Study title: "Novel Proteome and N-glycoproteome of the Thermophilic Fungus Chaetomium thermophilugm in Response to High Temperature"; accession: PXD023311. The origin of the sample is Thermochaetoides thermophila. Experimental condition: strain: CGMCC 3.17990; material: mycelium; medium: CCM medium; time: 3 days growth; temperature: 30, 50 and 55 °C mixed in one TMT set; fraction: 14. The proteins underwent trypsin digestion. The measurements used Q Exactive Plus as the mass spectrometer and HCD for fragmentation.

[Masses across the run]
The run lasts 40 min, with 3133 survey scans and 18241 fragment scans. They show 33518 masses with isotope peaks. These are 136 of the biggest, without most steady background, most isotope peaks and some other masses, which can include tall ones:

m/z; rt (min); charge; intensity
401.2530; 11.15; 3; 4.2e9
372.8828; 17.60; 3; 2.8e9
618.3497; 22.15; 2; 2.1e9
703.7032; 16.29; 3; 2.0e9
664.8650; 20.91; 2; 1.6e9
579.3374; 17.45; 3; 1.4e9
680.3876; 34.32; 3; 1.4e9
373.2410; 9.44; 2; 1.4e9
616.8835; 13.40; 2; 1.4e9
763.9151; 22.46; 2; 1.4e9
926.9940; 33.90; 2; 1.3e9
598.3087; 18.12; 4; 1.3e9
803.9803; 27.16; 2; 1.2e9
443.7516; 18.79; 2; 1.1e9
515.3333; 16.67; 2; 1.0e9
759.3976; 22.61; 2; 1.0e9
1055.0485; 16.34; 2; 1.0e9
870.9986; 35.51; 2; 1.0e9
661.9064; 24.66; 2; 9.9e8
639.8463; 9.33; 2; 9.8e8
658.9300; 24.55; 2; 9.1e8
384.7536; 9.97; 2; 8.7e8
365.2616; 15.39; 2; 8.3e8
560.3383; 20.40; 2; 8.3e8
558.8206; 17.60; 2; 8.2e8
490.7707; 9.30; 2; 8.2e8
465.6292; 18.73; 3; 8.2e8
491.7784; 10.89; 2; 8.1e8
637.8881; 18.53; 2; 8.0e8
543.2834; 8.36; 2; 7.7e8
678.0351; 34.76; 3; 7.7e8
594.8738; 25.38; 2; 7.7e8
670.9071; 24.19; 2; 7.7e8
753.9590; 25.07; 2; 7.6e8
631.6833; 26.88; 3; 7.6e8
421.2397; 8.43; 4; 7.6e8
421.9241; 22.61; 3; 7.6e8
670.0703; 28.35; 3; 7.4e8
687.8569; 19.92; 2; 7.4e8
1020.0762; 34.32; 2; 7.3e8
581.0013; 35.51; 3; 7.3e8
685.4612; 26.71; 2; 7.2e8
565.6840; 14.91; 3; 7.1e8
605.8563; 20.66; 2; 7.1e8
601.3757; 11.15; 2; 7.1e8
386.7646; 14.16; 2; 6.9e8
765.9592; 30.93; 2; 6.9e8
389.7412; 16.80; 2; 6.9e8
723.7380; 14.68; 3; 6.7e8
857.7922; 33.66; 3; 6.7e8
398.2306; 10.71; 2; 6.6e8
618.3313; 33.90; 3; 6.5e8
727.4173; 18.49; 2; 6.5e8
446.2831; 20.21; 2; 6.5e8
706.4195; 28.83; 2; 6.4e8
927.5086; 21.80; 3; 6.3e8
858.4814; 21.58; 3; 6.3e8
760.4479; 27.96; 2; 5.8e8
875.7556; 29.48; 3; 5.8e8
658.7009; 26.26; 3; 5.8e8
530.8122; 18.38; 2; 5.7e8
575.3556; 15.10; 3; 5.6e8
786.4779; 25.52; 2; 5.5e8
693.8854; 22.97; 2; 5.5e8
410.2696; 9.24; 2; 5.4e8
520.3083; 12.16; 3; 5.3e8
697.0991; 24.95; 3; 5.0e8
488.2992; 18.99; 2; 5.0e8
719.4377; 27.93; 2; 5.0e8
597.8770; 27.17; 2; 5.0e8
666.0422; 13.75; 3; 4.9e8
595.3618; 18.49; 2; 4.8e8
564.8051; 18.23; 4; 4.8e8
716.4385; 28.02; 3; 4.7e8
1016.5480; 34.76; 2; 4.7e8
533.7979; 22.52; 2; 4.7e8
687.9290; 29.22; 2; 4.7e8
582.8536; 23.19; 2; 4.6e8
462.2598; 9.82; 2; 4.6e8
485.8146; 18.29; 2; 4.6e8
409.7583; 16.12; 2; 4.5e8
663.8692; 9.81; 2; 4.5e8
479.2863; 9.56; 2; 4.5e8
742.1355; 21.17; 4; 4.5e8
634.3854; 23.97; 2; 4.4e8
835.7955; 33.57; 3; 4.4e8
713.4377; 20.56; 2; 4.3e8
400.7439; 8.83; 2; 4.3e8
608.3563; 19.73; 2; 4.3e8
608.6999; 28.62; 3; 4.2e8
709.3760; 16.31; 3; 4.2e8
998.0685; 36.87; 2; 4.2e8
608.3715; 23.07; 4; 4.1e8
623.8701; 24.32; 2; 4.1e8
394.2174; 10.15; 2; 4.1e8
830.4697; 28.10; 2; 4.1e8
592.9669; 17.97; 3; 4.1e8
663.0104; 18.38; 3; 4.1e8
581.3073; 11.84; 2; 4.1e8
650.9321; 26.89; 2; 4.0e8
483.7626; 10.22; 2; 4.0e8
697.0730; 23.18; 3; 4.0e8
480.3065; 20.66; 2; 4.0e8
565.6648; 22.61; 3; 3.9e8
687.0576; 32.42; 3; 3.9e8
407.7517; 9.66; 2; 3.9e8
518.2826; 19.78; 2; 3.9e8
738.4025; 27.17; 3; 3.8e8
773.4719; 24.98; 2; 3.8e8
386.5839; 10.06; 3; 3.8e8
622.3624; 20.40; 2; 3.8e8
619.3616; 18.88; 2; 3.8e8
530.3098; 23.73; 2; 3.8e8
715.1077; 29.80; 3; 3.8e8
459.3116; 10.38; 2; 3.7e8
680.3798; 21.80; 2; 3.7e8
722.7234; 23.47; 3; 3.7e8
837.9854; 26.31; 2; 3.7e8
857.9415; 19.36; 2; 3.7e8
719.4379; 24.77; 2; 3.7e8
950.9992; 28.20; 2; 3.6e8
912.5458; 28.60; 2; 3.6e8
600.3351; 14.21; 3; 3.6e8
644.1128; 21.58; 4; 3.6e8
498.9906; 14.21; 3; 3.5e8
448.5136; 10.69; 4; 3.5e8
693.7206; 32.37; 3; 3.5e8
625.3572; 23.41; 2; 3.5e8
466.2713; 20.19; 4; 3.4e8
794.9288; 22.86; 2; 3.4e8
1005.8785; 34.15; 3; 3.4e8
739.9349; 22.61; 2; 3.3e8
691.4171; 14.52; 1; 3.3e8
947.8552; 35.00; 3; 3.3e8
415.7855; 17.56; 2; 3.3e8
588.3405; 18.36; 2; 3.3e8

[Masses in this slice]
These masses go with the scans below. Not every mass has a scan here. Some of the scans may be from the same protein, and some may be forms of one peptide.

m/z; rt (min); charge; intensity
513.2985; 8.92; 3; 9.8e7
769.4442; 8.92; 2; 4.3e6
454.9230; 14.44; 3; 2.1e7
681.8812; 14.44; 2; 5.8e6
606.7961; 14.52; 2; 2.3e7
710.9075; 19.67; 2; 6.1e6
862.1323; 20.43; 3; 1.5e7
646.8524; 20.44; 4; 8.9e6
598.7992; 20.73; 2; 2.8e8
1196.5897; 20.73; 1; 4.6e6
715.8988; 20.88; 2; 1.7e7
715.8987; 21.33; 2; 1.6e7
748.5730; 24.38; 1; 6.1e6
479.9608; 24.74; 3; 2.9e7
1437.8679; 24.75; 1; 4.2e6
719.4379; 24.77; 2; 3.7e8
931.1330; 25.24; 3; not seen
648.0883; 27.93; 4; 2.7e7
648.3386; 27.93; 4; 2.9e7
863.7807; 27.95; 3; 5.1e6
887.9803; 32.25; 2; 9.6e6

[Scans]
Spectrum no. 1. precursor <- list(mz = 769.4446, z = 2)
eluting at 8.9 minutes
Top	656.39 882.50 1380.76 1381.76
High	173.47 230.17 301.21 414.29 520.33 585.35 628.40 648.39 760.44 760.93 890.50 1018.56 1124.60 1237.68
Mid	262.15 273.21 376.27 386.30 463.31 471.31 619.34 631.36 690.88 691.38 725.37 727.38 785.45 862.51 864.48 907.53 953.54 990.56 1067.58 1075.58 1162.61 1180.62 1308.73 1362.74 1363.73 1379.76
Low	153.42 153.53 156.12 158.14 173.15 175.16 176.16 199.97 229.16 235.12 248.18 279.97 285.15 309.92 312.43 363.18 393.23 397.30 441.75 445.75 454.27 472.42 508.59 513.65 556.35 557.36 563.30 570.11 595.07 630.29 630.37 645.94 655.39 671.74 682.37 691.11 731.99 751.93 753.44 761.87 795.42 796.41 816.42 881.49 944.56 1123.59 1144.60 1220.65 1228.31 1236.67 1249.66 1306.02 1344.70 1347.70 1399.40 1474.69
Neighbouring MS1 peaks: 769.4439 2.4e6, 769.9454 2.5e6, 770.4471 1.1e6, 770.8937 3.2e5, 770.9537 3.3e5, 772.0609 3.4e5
Proposed peptide: [+229.1629]-ALGNAPHQGSK[+229.1629]
Confidence in the match: 99%
Identified fragments: tag ion at 230.17, int(PH) at 235.12, a1 at 273.21, int(LGN) at 285.15, b1 at 301.21, int(PHQ) at 363.18, y1 at 376.27, a2 at 386.30, y5(2+) at 393.23, b2 at 414.29, y6(2+) at 441.75, b7(2+) at 445.75, y2 at 463.31, b3 at 471.31, y3 at 520.33, a4 at 557.36, b4 at 585.35, y10(2+) at 619.34, a5 at 628.40, y4-H2O at 630.37, y4-NH3 at 631.36, y4 at 648.39, b5 at 656.39, b6 at 753.44, p-H2O(2+) at 760.44, p-NH3(2+) at 760.93, y5 at 785.45, a7 at 862.51, y6-H2O at 864.48, y6 at 882.50, b7 at 890.50, y7 at 953.54, a8 at 990.56, b8 at 1018.56, y8 at 1067.58, b9 at 1075.58, y9 at 1124.60, b10-H2O at 1144.60, b10 at 1162.61, y10-NH3 at 1220.65, y10 at 1237.68

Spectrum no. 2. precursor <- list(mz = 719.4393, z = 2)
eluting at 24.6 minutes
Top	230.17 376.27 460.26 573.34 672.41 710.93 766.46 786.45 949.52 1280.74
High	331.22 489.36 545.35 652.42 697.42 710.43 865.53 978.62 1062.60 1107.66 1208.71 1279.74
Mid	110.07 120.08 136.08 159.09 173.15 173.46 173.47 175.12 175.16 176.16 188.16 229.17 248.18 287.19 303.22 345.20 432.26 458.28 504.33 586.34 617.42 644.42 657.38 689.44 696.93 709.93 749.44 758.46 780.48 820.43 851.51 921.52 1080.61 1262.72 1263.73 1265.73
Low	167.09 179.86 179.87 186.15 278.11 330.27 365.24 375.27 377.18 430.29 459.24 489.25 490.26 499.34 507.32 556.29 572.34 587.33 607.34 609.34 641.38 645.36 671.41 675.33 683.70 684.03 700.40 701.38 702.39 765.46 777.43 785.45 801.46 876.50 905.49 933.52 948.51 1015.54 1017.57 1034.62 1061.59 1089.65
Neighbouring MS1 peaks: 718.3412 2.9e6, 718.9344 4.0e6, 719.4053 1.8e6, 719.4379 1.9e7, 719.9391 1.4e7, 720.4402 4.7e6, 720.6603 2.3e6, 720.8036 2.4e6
Proposed peptide: [+229.1629]-TELVNYIK[+229.1629]
Confidence in the match: 99%
Identified fragments: imm. Y at 136.08, tag ion at 230.17, int(NY) at 278.11, a1 at 303.22, b1 at 331.22, y1 at 376.27, int(VNY) at 377.18, a2 at 432.26, b2 at 460.26, y2 at 489.36, a3 at 545.35, b3 at 573.34, a4 at 644.42, y3 at 652.42, b4 at 672.41, p-H2O(2+) at 710.43, p-NH3(2+) at 710.93, y4-NH3 at 749.44, a5 at 758.46, y4 at 766.46, b5 at 786.45, y5 at 865.53, a6 at 921.52, b6 at 949.52, y6 at 978.62, b7 at 1062.60, y7-H2O at 1089.65, y7 at 1107.66
Probable co-eluting peptide: [+229.1629]-DIQAYLQK[+229.1629], 2+, precursor 718.93. Ions: b2 at 458.28, y2 at 504.33, b3 at 586.34, y3 at 617.42, b4 at 657.38, y4 at 780.48, b5 at 820.43, y5 at 851.51, b6 at 933.52

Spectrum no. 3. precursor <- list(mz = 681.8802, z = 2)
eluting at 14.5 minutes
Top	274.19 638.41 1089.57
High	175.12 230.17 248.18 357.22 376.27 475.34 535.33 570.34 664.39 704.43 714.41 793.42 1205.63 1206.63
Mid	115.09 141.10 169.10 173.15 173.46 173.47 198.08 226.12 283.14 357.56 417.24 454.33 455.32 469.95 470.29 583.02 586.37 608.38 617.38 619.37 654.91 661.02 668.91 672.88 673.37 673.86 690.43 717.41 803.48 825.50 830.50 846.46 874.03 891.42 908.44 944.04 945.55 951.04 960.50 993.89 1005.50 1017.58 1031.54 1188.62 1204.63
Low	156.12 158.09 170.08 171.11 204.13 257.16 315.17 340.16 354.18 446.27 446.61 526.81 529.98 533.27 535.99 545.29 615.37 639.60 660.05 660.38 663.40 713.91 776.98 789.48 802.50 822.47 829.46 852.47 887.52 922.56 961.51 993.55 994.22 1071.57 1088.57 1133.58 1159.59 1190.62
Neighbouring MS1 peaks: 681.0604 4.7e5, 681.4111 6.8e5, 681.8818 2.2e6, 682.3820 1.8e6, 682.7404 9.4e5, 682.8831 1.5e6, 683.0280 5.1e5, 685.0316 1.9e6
Proposed peptide: K[+229.1629]PDFIGSDVR
Confidence in the match: 95%
Identified fragments: y1-NH3 at 158.09, y1 at 175.12, tag ion at 230.17, y2-NH3 at 257.16, y2 at 274.19, y6-NH3(2+) at 315.17, b2 at 455.32, y5 at 533.27, b8(2+) at 545.29, b3 at 570.34, p-H2O(2+) at 672.88, p-NH3(2+) at 673.37, b4 at 717.41, y7 at 793.42, a5 at 802.50, b5 at 830.50, b6 at 887.52, y8-NH3 at 891.42, y8 at 908.44, y9 at 1005.50, b8-H2O at 1071.57, b8 at 1089.57

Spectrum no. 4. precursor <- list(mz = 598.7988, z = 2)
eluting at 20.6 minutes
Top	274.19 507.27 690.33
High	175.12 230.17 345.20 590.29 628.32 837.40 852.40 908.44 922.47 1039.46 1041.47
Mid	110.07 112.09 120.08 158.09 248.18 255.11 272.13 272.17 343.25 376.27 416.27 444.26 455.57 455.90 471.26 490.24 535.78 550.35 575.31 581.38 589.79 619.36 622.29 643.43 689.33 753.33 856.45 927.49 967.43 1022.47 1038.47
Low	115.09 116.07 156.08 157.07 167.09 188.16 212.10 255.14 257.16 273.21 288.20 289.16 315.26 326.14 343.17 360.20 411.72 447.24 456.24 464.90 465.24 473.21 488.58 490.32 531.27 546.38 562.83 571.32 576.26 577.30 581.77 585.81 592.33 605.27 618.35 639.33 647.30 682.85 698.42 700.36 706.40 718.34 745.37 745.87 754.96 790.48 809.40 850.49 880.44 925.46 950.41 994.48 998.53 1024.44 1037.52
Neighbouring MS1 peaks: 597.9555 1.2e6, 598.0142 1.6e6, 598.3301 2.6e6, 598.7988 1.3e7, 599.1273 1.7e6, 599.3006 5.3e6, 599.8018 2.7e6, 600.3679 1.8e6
Proposed peptide: [+229.1629]-DVMDFANR
Confidence in the match: 99%
Identified fragments: imm. R-NH3 at 112.09, imm. F at 120.08, y1-NH3 at 158.09, y1 at 175.12, tag ion at 230.17, y2-NH3 at 272.13, y2 at 289.16, y3-NH3 at 343.17, b1 at 345.20, y3 at 360.20, a2 at 416.27, b2 at 444.26, y4-NH3 at 490.24, y4 at 507.27, b3 at 575.31, p-H2O(2+) at 589.79, p-NH3(2+) at 590.29, y5-NH3 at 605.27, y5 at 622.29, b4 at 690.33, y6 at 753.33, a5 at 809.40, b5 at 837.40, y7 at 852.40, a6 at 880.44, b6 at 908.44, a7 at 994.48, b7 at 1022.47

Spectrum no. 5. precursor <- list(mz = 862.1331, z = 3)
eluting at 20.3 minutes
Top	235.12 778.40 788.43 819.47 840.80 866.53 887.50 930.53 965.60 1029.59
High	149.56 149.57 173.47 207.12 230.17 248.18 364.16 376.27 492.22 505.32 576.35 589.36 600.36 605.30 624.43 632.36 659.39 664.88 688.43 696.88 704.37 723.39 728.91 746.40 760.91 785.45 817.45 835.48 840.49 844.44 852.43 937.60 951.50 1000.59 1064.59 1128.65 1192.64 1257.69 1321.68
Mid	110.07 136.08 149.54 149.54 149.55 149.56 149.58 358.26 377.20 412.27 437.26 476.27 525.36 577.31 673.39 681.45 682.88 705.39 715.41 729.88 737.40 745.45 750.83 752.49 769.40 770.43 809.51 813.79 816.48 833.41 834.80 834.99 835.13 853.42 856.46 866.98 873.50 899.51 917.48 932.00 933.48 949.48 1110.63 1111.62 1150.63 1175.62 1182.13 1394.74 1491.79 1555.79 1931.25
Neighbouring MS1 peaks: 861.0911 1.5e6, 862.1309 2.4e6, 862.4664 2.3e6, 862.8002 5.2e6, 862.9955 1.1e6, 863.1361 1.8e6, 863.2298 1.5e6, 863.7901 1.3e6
Proposed peptide: [+229.1629]-M[+15.9949]VLVGAGGVPHEQLVEM[+15.9949]AEK[+229.1629]
Confidence in the match: 99%
Identified fragments: imm. H at 110.07, tag ion at 230.17, y1-H2O at 358.26, int(PHE) at 364.16, y1 at 376.27, b1 at 377.20, b2-CH4SO at 412.27, b2 at 476.27, int(PHEQ) at 492.22, y2 at 505.32, b3-CH4SO at 525.36, y3 at 576.35, b3 at 589.36, int(PHEQL) at 605.30, b4-CH4SO at 624.43, b11(2+) at 632.36, y4-CH4SO at 659.39, b5-CH4SO at 681.45, b4 at 688.43, b12(2+) at 696.88, int(PHEQLV) at 704.37, y4 at 723.39, y10(2+) at 729.88, b5 at 745.45, y11-CH4SO(2+) at 746.40, b6-CH4SO at 752.49, b13(2+) at 760.91, y11-H2O(2+) at 769.40, y11(2+) at 778.40, y5-CH4SO at 788.43, b7-CH4SO at 809.51, b6 at 816.48, b14(2+) at 817.45, p-CH4SO(3+) at 840.80, y5 at 852.43, b8-CH4SO at 866.53, b15(2+) at 866.98, b7 at 873.50, y6-CH4SO at 887.50, b8 at 930.53, y6 at 951.50, b9-CH4SO at 965.60, y7-CH4SO at 1000.59, b9 at 1029.59, y7 at 1064.59, y8-CH4SO at 1128.65, y8-NH3 at 1175.62, y8 at 1192.64, y9-CH4SO at 1257.69, y9 at 1321.68, y10-CH4SO at 1394.74, y11-CH4SO at 1491.79, y11 at 1555.79

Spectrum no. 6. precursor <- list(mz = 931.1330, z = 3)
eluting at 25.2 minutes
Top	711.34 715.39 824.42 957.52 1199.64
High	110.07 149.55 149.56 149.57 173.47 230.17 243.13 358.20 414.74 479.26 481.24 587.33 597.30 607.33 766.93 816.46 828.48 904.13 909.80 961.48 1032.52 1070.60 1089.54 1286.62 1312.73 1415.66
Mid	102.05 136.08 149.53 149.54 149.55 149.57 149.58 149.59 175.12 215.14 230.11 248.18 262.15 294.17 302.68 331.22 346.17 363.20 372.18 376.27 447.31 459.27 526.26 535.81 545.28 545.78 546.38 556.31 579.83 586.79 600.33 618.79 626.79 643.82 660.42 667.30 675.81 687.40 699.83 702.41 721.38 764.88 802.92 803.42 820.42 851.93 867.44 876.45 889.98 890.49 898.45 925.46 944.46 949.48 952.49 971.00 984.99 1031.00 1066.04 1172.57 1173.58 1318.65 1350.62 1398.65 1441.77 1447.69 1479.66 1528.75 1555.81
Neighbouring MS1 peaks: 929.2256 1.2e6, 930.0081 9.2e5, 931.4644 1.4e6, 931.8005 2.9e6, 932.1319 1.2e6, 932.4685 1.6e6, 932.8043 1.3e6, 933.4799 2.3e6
Proposed peptide: [+229.1629]-TQQQLELEIENM[+15.9949]GAHLNAYTSR
Confidence in the match: 99%
Identified fragments: imm. E at 102.05, imm. H at 110.07, imm. Y at 136.08, y1 at 175.12, int(LE-CO) at 215.14, tag ion at 230.17, int(LE) at 243.13, y2 at 262.15, b1 at 331.22, y3-NH3 at 346.17, y3 at 363.20, int(ELE) at 372.18, b2 at 459.27, y8(2+) at 481.24, y4 at 526.26, y10(2+) at 545.28, y10(2+) isotope at 545.78, y11-CH4SO(2+) at 586.79, b3 at 587.33, y5 at 597.30, y11(2+) at 618.79, y12-CH4SO(2+) at 643.82, y12-NH3(2+) at 667.30, y12(2+) at 675.81, a4 at 687.40, y6 at 711.34, b4 at 715.39, y7 at 824.42, b5 at 828.48, p-CH4SO(3+) at 909.80, p-NH3(3+) at 925.46, y8-NH3 at 944.46, b6 at 957.52, y8 at 961.48, y9 at 1032.52, b7 at 1070.60, y10 at 1089.54, b8 at 1199.64, y12-CH4SO at 1286.62, b9 at 1312.73, y12 at 1350.62, y13-CH4SO at 1415.66, b10 at 1441.77, y13 at 1479.66, y14-CH4SO at 1528.75, b11 at 1555.81

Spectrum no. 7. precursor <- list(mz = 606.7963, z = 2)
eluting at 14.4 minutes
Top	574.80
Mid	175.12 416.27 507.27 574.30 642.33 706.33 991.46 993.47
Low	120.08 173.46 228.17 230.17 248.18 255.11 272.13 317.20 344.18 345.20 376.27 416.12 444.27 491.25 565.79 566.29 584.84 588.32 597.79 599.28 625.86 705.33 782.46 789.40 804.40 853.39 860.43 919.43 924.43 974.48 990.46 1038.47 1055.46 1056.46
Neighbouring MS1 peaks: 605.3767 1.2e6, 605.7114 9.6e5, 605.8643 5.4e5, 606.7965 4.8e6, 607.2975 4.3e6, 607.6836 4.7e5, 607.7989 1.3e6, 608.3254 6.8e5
Relative to scan 4, this peptide measures about 15.99 Da heavier. Recurring here: that scan's b1, b2, y1 and y4. Shifted by that mass: scan 4's b4 to 706.33, b5 to 853.39, b6 to 924.43, b7 to 1038.47.
Proposed peptide: [+229.1629]-DVM[+15.9949]DFANR
Confidence in the match: 99%
Identified fragments: imm. F at 120.08, y1 at 175.12, tag ion at 230.17, y2-NH3 at 272.13, a1 at 317.20, b1 at 345.20, a2 at 416.27, b2 at 444.27, y4 at 507.27, p-CH4SO(2+) at 574.80, p-H2O(2+) at 597.79, b4-CH4SO at 642.33, y6-CH4SO at 705.33, b4 at 706.33, b5-CH4SO at 789.40, y7-CH4SO at 804.40, b5 at 853.39, b6-CH4SO at 860.43, b6 at 924.43, b7-CH4SO at 974.48, b7 at 1038.47

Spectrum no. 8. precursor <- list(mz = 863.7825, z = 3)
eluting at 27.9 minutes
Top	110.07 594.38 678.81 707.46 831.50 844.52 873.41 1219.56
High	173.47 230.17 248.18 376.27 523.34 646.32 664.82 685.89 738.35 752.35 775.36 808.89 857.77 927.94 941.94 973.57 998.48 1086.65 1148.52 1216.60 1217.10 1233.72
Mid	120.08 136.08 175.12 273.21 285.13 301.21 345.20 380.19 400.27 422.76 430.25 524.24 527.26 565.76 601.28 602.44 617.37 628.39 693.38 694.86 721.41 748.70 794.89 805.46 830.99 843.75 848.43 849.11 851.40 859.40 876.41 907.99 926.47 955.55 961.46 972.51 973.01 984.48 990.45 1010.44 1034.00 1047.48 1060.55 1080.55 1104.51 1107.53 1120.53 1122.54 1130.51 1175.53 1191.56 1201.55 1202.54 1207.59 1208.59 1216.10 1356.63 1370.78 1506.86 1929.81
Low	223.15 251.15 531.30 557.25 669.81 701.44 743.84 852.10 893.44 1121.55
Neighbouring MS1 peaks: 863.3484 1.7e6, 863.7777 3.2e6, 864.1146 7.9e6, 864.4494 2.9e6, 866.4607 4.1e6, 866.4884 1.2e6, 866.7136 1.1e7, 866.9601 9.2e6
Proposed peptide: [+229.1629]-AETDETNGTAHFLEHLAFK[+229.1629]
Confidence in the match: 99%
Identified fragments: imm. H at 110.07, imm. F at 120.08, int(HL-CO) at 223.15, tag ion at 230.17, int(HL) at 251.15, a1 at 273.21, int(HF) at 285.13, b1 at 301.21, y1 at 376.27, int(LEH) at 380.19, y5(2+) at 422.76, b2 at 430.25, y2 at 523.34, int(HFLE) at 527.26, b3 at 531.30, y3 at 594.38, y8(2+) at 617.37, b4 at 646.32, b11-H2O(2+) at 669.81, b11(2+) at 678.81, y9(2+) at 685.89, y4 at 707.46, y10(2+) at 721.41, b12(2+) at 752.35, b5 at 775.36, b13(2+) at 808.89, y5 at 844.52, p-H2O(3+) at 857.77, b14(2+) at 873.41, b6 at 876.41, y14(2+) at 907.99, b15(2+) at 941.94, y6-H2O at 955.55, y15(2+) at 972.51, y15(2+) isotope at 973.01, y6 at 973.57, b7 at 990.45, b16(2+) at 998.48, b17(2+) at 1034.00, b8 at 1047.48, y17(2+) at 1080.55, y7 at 1086.65, b18(2+) at 1107.53, a9 at 1120.53, b9-H2O at 1130.51, b9 at 1148.52, a10 at 1191.56, b10-H2O at 1201.55, b10-NH3 at 1202.54, b10 at 1219.56, y8 at 1233.72, b11 at 1356.63, y9 at 1370.78

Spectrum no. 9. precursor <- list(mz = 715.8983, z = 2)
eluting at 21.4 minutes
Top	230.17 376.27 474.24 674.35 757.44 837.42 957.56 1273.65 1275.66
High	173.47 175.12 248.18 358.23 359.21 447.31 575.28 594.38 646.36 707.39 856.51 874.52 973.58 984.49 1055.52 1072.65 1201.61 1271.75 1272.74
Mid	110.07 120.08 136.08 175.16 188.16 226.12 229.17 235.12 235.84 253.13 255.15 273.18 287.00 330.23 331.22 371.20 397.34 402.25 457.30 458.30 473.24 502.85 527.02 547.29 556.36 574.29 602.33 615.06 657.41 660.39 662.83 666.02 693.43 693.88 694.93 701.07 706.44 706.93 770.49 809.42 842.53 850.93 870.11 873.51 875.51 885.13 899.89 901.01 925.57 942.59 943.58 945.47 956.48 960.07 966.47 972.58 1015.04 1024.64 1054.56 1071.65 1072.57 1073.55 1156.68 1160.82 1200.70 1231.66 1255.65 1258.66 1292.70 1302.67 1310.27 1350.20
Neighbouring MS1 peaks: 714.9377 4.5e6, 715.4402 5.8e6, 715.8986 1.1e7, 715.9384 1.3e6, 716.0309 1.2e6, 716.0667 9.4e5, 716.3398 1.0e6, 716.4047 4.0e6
Proposed peptide: [+229.1629]-EN[+0.9840]TVYFAK[+229.1629]
Confidence in the match: 99%
Identified fragments: imm. F at 120.08, imm. Y at 136.08, tag ion at 230.17, a1 at 331.22, b1 at 359.21, y1 at 376.27, y2 at 447.31, b2 at 474.24, a3 at 547.29, b3 at 575.28, y3 at 594.38, a4 at 646.36, b4 at 674.35, p-NH3(2+) at 707.39, y4 at 757.44, a5 at 809.42, b5 at 837.42, y5 at 856.51, a6 at 956.48, y6 at 957.56, b6-H2O at 966.47, b6 at 984.49, b7 at 1055.52

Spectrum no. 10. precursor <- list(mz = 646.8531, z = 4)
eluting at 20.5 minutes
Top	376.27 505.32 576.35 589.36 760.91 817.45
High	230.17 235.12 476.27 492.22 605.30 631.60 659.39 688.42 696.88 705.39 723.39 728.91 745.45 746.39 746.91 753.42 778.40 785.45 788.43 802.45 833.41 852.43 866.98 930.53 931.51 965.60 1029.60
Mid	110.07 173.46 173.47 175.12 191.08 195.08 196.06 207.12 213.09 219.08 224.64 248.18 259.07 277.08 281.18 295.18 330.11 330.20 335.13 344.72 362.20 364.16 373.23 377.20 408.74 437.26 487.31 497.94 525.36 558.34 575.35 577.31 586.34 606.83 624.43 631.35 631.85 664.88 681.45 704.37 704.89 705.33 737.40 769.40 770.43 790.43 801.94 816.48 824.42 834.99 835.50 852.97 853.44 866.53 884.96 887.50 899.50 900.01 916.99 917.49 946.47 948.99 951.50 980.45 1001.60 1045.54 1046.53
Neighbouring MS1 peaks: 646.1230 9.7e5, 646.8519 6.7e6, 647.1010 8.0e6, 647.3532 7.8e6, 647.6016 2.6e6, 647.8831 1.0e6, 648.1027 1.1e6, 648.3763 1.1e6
The same neutral mass as scan 5, in a different charge state and at about the same time. Shared peaks include that scan's b15(2+), y1, y2, y3, y4, y5, y6 and y11(2+).
Proposed peptide: [+229.1629]-M[+15.9949]VLVGAGGVPHEQLVEM[+15.9949]AEK[+229.1629]
Confidence in the match: 99%
Identified fragments: imm. H at 110.07, int(M[+15.9949]A-CO) at 191.08, int(PH-CO) at 207.12, int(M[+15.9949]A) at 219.08, tag ion at 230.17, int(PH) at 235.12, int(EM[+15.9949]-H2O) at 259.07, int(EM[+15.9949]) at 277.08, y4-CH4SO(2+) at 330.20, y4(2+) at 362.20, int(PHE) at 364.16, y1 at 376.27, b1 at 377.20, b2 at 476.27, y2-H2O at 487.31, int(PHEQ) at 492.22, y2 at 505.32, b3-CH4SO at 525.36, y3-H2O at 558.34, y3 at 576.35, b3 at 589.36, int(PHEQL) at 605.30, b4-CH4SO at 624.43, y4-CH4SO at 659.39, b5-CH4SO at 681.45, b4 at 688.42, b12(2+) at 696.88, int(PHEQLV) at 704.37, y4 at 723.39, b5 at 745.45, b13(2+) at 760.91, y11-H2O(2+) at 769.40, y11(2+) at 778.40, y5-CH4SO at 788.43, b6 at 816.48, b14(2+) at 817.45, y5 at 852.43, b8-CH4SO at 866.53, b15(2+) at 866.98, y14(2+) at 884.96, y6-CH4SO at 887.50, y16-CH4SO(2+) at 916.99, y16-CH4SO(2+) isotope at 917.49, b8 at 930.53, b16(2+) at 931.51, y16(2+) at 948.99, y6 at 951.50, b9-CH4SO at 965.60, a9 at 1001.60, b9 at 1029.60

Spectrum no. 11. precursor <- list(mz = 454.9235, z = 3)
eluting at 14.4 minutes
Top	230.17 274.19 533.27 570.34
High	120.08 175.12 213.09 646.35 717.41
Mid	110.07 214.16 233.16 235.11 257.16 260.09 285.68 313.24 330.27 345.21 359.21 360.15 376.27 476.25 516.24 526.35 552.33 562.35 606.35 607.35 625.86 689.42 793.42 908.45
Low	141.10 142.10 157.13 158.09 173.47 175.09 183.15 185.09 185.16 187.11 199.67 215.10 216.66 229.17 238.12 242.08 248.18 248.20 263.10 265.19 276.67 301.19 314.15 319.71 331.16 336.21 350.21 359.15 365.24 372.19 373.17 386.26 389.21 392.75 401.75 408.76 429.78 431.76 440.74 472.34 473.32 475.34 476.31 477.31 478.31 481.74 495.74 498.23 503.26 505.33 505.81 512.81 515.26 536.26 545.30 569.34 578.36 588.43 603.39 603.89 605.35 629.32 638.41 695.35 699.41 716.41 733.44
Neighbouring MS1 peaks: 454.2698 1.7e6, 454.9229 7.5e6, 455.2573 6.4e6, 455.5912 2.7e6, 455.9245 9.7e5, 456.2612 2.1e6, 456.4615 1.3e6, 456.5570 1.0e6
The same neutral mass as scan 3, in a different charge state and at about the same time. Shared peaks include that scan's b3, b4, y1, y2, y5, y7 and y8.
Proposed peptide: K[+229.1629]PDFIGSDVR
Confidence in the match: 98%
Identified fragments: imm. F at 120.08, y1-NH3 at 158.09, y1 at 175.12, int(PD-CO) at 185.09, int(DV-CO) at 187.11, int(PD) at 213.09, int(DV) at 215.10, tag ion at 230.17, int(DF-CO) at 235.11, int(GSD-H2O) at 242.08, y2-NH3 at 257.16, int(GSD) at 260.09, int(DF) at 263.10, y2 at 274.19, b3-H2O(2+) at 276.67, b3(2+) at 285.68, a1 at 330.27, int(GSDV) at 359.15, b4(2+) at 359.21, int(PDF) at 360.15, y3-NH3 at 372.19, int(IGSD) at 373.17, y3 at 389.21, y4 at 476.25, y5-H2O at 515.26, y5-NH3 at 516.24, y5 at 533.27, b3-H2O at 552.33, b3 at 570.34, y6-NH3 at 629.32, y6 at 646.35, a4 at 689.42, b4 at 717.41, y7 at 793.42, y8 at 908.45

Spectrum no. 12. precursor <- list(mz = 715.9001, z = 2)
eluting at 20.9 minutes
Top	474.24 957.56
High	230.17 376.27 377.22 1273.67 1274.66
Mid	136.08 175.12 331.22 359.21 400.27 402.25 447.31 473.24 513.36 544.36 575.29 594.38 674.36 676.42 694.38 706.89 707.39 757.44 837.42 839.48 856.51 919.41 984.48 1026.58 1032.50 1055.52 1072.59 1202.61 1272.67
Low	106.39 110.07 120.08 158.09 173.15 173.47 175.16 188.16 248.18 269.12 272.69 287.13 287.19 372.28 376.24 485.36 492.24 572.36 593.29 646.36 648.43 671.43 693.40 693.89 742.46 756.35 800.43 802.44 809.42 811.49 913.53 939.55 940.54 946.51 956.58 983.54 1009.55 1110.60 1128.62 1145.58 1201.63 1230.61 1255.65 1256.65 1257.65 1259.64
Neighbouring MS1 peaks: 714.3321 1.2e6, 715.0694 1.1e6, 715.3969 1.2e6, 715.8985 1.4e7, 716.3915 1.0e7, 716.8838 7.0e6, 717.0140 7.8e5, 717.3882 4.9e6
Same precursor as scan 9. Shared peaks include scan 9's b6, b7, y1, y2, y3, y4, y5 and y6.
Proposed peptide: [+229.1629]-EN[+0.9840]TVYFAK[+229.1629]
Confidence in the match: 99%
Identified fragments: imm. F at 120.08, imm. Y at 136.08, tag ion at 230.17, a1 at 331.22, b1 at 359.21, y1 at 376.27, y2 at 447.31, b2 at 474.24, b3 at 575.29, y3 at 594.38, a4 at 646.36, b4 at 674.36, p-H2O(2+) at 706.89, p-NH3(2+) at 707.39, y4 at 757.44, a5 at 809.42, b5 at 837.42, y5-NH3 at 839.48, y5 at 856.51, y6-H2O at 939.55, y6-NH3 at 940.54, y6 at 957.56, b6 at 984.48, b7 at 1055.52, y7 at 1072.59

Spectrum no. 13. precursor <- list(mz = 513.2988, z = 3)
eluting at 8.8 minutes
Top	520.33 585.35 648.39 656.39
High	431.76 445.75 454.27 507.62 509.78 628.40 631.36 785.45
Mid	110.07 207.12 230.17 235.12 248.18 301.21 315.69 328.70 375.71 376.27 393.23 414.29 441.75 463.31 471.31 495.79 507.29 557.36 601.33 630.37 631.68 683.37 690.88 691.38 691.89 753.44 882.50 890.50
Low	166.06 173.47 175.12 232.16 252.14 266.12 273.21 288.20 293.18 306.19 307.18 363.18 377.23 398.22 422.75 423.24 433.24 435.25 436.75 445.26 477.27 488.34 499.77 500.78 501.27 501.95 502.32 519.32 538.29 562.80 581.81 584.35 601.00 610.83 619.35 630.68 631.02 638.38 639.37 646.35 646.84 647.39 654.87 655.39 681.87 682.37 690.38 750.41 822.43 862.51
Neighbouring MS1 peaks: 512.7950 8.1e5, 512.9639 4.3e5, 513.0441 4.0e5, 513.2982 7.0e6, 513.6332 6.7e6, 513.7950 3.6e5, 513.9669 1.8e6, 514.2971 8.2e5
Same neutral mass as scan 1, at another charge and at about the same time. The peaks in common include scan 1's y2, y3, y4, y5, y5(2+), y6, y6(2+) and y10(2+).
Proposed peptide: [+229.1629]-ALGNAPHQGSK[+229.1629]
Confidence in the match: 99%
Identified fragments: imm. H at 110.07, int(PH-CO) at 207.12, tag ion at 230.17, y2(2+) at 232.16, int(PH) at 235.12, int(HQ) at 266.12, a1 at 273.21, b1 at 301.21, y4-H2O(2+) at 315.69, int(PHQ) at 363.18, y1 at 376.27, y5(2+) at 393.23, b2 at 414.29, y6-NH3(2+) at 433.24, b7-H2O(2+) at 436.75, y6(2+) at 441.75, b7(2+) at 445.75, y2 at 463.31, b3 at 471.31, y7(2+) at 477.27, b8-H2O(2+) at 500.78, b8-NH3(2+) at 501.27, y3-H2O at 502.32, p-H2O(3+) at 507.29, p-NH3(3+) at 507.62, b8(2+) at 509.78, y3 at 520.33, b9(2+) at 538.29, a4 at 557.36, y9(2+) at 562.80, b10(2+) at 581.81, b4 at 585.35, y10-NH3(2+) at 610.83, y10(2+) at 619.35, a5 at 628.40, y4-H2O at 630.37, y4-NH3 at 631.36, b5-H2O at 638.38, b5-NH3 at 639.37, y4 at 648.39, b5 at 656.39, b6 at 753.44, y5 at 785.45, a7 at 862.51, y6 at 882.50, b7 at 890.50

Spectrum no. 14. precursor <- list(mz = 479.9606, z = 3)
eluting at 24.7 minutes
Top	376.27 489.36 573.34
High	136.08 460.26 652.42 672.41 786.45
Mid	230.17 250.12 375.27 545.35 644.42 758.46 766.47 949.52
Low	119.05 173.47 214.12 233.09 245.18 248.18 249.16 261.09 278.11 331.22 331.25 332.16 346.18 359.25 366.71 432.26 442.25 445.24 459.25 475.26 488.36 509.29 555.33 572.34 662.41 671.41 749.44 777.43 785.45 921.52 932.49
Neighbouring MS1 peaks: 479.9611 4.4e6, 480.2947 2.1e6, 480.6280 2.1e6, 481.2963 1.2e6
The same neutral mass as scan 2, at another charge and at about the same time. Recurring here: that scan's b3, b4, b5, b6, y1, y2, y3 and y4.
Proposed peptide: [+229.1629]-TELVNYIK[+229.1629]
Confidence in the match: 99%
Identified fragments: imm. Y at 136.08, int(VN) at 214.12, tag ion at 230.17, y2(2+) at 245.18, int(NY-CO) at 250.12, int(NY) at 278.11, b1 at 331.22, y1-NH3 at 359.25, y1 at 376.27, a2 at 432.26, b2-H2O at 442.25, b2 at 460.26, y2 at 489.36, a3 at 545.35, b3-H2O at 555.33, b3 at 573.34, a4 at 644.42, y3 at 652.42, b4 at 672.41, y4-NH3 at 749.44, a5 at 758.46, y4 at 766.47, b5 at 786.45, a6 at 921.52, b6-NH3 at 932.49, b6 at 949.52

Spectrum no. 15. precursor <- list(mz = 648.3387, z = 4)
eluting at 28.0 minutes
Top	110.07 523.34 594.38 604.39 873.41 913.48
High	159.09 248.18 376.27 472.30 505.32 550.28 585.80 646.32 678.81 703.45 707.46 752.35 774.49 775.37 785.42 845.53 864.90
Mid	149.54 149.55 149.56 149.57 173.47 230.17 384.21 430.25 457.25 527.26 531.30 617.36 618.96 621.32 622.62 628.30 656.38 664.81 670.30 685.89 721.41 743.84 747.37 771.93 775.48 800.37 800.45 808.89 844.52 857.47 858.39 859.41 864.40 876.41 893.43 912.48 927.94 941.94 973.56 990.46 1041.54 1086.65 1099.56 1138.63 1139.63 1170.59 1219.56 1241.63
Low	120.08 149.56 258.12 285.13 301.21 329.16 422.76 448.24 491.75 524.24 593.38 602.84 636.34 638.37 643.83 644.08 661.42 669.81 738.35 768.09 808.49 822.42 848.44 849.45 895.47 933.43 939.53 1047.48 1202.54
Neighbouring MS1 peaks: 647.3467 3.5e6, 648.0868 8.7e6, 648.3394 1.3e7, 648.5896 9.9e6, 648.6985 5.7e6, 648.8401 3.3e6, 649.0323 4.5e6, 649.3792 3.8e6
Proposed peptide: [+229.1629]-AETDETNGTAHFLEHLAFK[+229.1629] as its M+1 isotope
Confidence in the match: 99%
Identified fragments: imm. H at 110.07, imm. F at 120.08, tag ion at 230.17, int(HF) at 285.13, b1 at 301.21, y1 at 376.27, y5(2+) at 422.76, b2 at 430.25, y2 at 523.34, int(HFLE) at 527.26, b3 at 531.30, y3 at 594.38, y8(2+) at 617.36, b15(3+) at 628.30, p-NH3(4+) at 643.83, p-NH3(4+) isotope at 644.08, b4 at 646.32, b11-H2O(2+) at 669.81, b11-NH3(2+) at 670.30, b11(2+) at 678.81, y9(2+) at 685.89, y4 at 707.46, y10(2+) at 721.41, b12-NH3(2+) at 743.84, a5 at 747.37, b12(2+) at 752.35, y11(2+) at 771.93, b5 at 775.37, b13-NH3(2+) at 800.37, y12(2+) at 800.45, b13(2+) at 808.89, y5 at 844.52, y5 isotope at 845.53, y13(2+) at 857.47, b14-H2O(2+) at 864.40, b14-NH3(2+) at 864.90, b14(2+) at 873.41, b6 at 876.41, b15-NH3(2+) at 933.43, b15(2+) at 941.94, y6 at 973.56, b7 at 990.46, b8 at 1047.48, y7 at 1086.65, b10-NH3 at 1202.54, b10 at 1219.56

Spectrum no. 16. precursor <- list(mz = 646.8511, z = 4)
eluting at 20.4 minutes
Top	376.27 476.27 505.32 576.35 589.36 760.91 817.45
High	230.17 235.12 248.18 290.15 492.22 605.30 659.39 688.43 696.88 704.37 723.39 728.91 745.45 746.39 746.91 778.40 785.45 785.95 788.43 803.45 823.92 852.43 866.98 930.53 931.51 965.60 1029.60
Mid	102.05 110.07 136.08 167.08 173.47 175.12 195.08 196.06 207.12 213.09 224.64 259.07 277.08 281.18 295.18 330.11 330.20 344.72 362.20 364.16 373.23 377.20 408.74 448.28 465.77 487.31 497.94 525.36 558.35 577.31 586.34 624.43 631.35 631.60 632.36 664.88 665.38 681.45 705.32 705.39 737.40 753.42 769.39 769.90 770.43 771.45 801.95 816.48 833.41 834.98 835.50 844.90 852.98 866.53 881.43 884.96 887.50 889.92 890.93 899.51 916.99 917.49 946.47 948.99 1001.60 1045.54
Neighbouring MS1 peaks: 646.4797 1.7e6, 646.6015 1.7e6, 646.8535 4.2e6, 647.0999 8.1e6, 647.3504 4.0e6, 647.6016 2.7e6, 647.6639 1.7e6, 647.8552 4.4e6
The same neutral mass as scan 5, at another charge and at about the same time. Recurring here: scan 5's b14(2+), b15(2+), y1, y2, y3, y4, y5 and y11(2+).
Proposed peptide: [+229.1629]-M[+15.9949]VLVGAGGVPHEQLVEM[+15.9949]AEK[+229.1629]
Confidence in the match: 99%
Identified fragments: imm. E at 102.05, imm. H at 110.07, int(PH-CO) at 207.12, tag ion at 230.17, int(PH) at 235.12, int(EM[+15.9949]-H2O) at 259.07, int(EM[+15.9949]) at 277.08, y4-CH4SO(2+) at 330.20, y4(2+) at 362.20, int(PHE) at 364.16, y1 at 376.27, b1 at 377.20, a2 at 448.28, b2 at 476.27, y2-H2O at 487.31, int(PHEQ) at 492.22, y2 at 505.32, b3-CH4SO at 525.36, y3-H2O at 558.35, y3 at 576.35, b3 at 589.36, int(PHEQL) at 605.30, b4-CH4SO at 624.43, b11(2+) at 632.36, y4-CH4SO at 659.39, b5-CH4SO at 681.45, b4 at 688.43, b12(2+) at 696.88, int(PHEQLV) at 704.37, y4 at 723.39, b5 at 745.45, b13(2+) at 760.91, y11-H2O(2+) at 769.39, y11-H2O(2+) isotope at 769.90, y11(2+) at 778.40, y5-CH4SO at 788.43, b6 at 816.48, b14(2+) at 817.45, y5 at 852.43, b8-CH4SO at 866.53, b15(2+) at 866.98, y14(2+) at 884.96, y6-CH4SO at 887.50, y16-CH4SO(2+) at 916.99, y16-CH4SO(2+) isotope at 917.49, b8 at 930.53, b16(2+) at 931.51, y16(2+) at 948.99, b9-CH4SO at 965.60, a9 at 1001.60, b9 at 1029.60

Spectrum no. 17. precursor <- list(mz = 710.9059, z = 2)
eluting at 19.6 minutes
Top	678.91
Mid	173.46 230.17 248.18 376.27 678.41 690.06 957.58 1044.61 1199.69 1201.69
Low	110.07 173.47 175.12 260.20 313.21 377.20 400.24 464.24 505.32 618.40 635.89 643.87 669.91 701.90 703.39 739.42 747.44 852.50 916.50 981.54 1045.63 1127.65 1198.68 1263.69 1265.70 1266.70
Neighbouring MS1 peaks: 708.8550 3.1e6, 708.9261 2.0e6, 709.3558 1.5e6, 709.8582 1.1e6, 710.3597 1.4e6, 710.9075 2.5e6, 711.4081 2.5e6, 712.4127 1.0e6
Proposed peptide: [+229.1629]-M[+15.9949]SPLEIEK[+229.1629]
Confidence in the match: 90%
Identified fragments: tag ion at 230.17, y1 at 376.27, b1 at 377.20, b2-CH4SO at 400.24, b2 at 464.24, y2 at 505.32, y3 at 618.40, p-CH4SO(2+) at 678.91, p-H2O(2+) at 701.90, b5-CH4SO at 739.42, y4 at 747.44, b6-CH4SO at 852.50, b6 at 916.50, y6 at 957.58, b7-CH4SO at 981.54, y7 at 1044.61

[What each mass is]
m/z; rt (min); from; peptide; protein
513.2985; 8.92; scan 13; [+229.1629]-ALGNAPHQGSK[+229.1629]; mitochondrial processing peptidase (G0SBW8)
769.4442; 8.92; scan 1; [+229.1629]-ALGNAPHQGSK[+229.1629]; mitochondrial processing peptidase (G0SBW8)
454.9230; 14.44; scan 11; K[+229.1629]PDFIGSDVR; mitochondrial processing peptidase (G0SBW8)
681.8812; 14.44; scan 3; K[+229.1629]PDFIGSDVR; mitochondrial processing peptidase (G0SBW8)
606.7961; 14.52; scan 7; [+229.1629]-DVM[+15.9949]DFANR; mitochondrial processing peptidase (G0SBW8)
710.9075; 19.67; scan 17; [+229.1629]-M[+15.9949]SPLEIEK[+229.1629]; mitochondrial processing peptidase (G0SBW8)
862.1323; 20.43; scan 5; [+229.1629]-M[+15.9949]VLVGAGGVPHEQLVEM[+15.9949]AEK[+229.1629]; mitochondrial processing peptidase (G0SBW8)
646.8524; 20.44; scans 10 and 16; [+229.1629]-M[+15.9949]VLVGAGGVPHEQLVEM[+15.9949]AEK[+229.1629]; mitochondrial processing peptidase (G0SBW8)
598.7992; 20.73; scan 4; [+229.1629]-DVMDFANR; mitochondrial processing peptidase (G0SBW8)
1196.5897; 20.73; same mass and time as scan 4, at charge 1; [+229.1629]-DVMDFANR; mitochondrial processing peptidase (G0SBW8)
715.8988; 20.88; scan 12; [+229.1629]-EN[+0.9840]TVYFAK[+229.1629]; mitochondrial processing peptidase (G0SBW8)
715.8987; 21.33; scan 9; [+229.1629]-EN[+0.9840]TVYFAK[+229.1629]; mitochondrial processing peptidase (G0SBW8)
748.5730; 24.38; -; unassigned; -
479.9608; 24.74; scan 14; [+229.1629]-TELVNYIK[+229.1629]; mitochondrial processing peptidase (G0SBW8)
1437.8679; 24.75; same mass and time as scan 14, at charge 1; [+229.1629]-TELVNYIK[+229.1629]; mitochondrial processing peptidase (G0SBW8)
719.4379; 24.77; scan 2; [+229.1629]-TELVNYIK[+229.1629]; mitochondrial processing peptidase (G0SBW8)
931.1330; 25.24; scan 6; [+229.1629]-TQQQLELEIENM[+15.9949]GAHLNAYTSR; mitochondrial processing peptidase (G0SBW8)
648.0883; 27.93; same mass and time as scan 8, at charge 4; [+229.1629]-AETDETNGTAHFLEHLAFK[+229.1629]; mitochondrial processing peptidase (G0SBW8)
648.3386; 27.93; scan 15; [+229.1629]-AETDETNGTAHFLEHLAFK[+229.1629] as its M+1 isotope; mitochondrial processing peptidase (G0SBW8)
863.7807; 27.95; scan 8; [+229.1629]-AETDETNGTAHFLEHLAFK[+229.1629]; mitochondrial processing peptidase (G0SBW8)
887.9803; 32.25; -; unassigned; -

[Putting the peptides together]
- Scans 1, 2, 3, 4, 5, 6, 7, 8, 9, 10, 11, 12, 13, 14, 15, 16 and 17: 9 peptides of mitochondrial processing peptidase (CTHT_0055060, G0SBW8, Chaetomium thermophilum). These scans cover residues 112-130, 136-165, 245-252, 260-279, 300-309, 350-360, 458-465 and 474-481 of its 513 residues.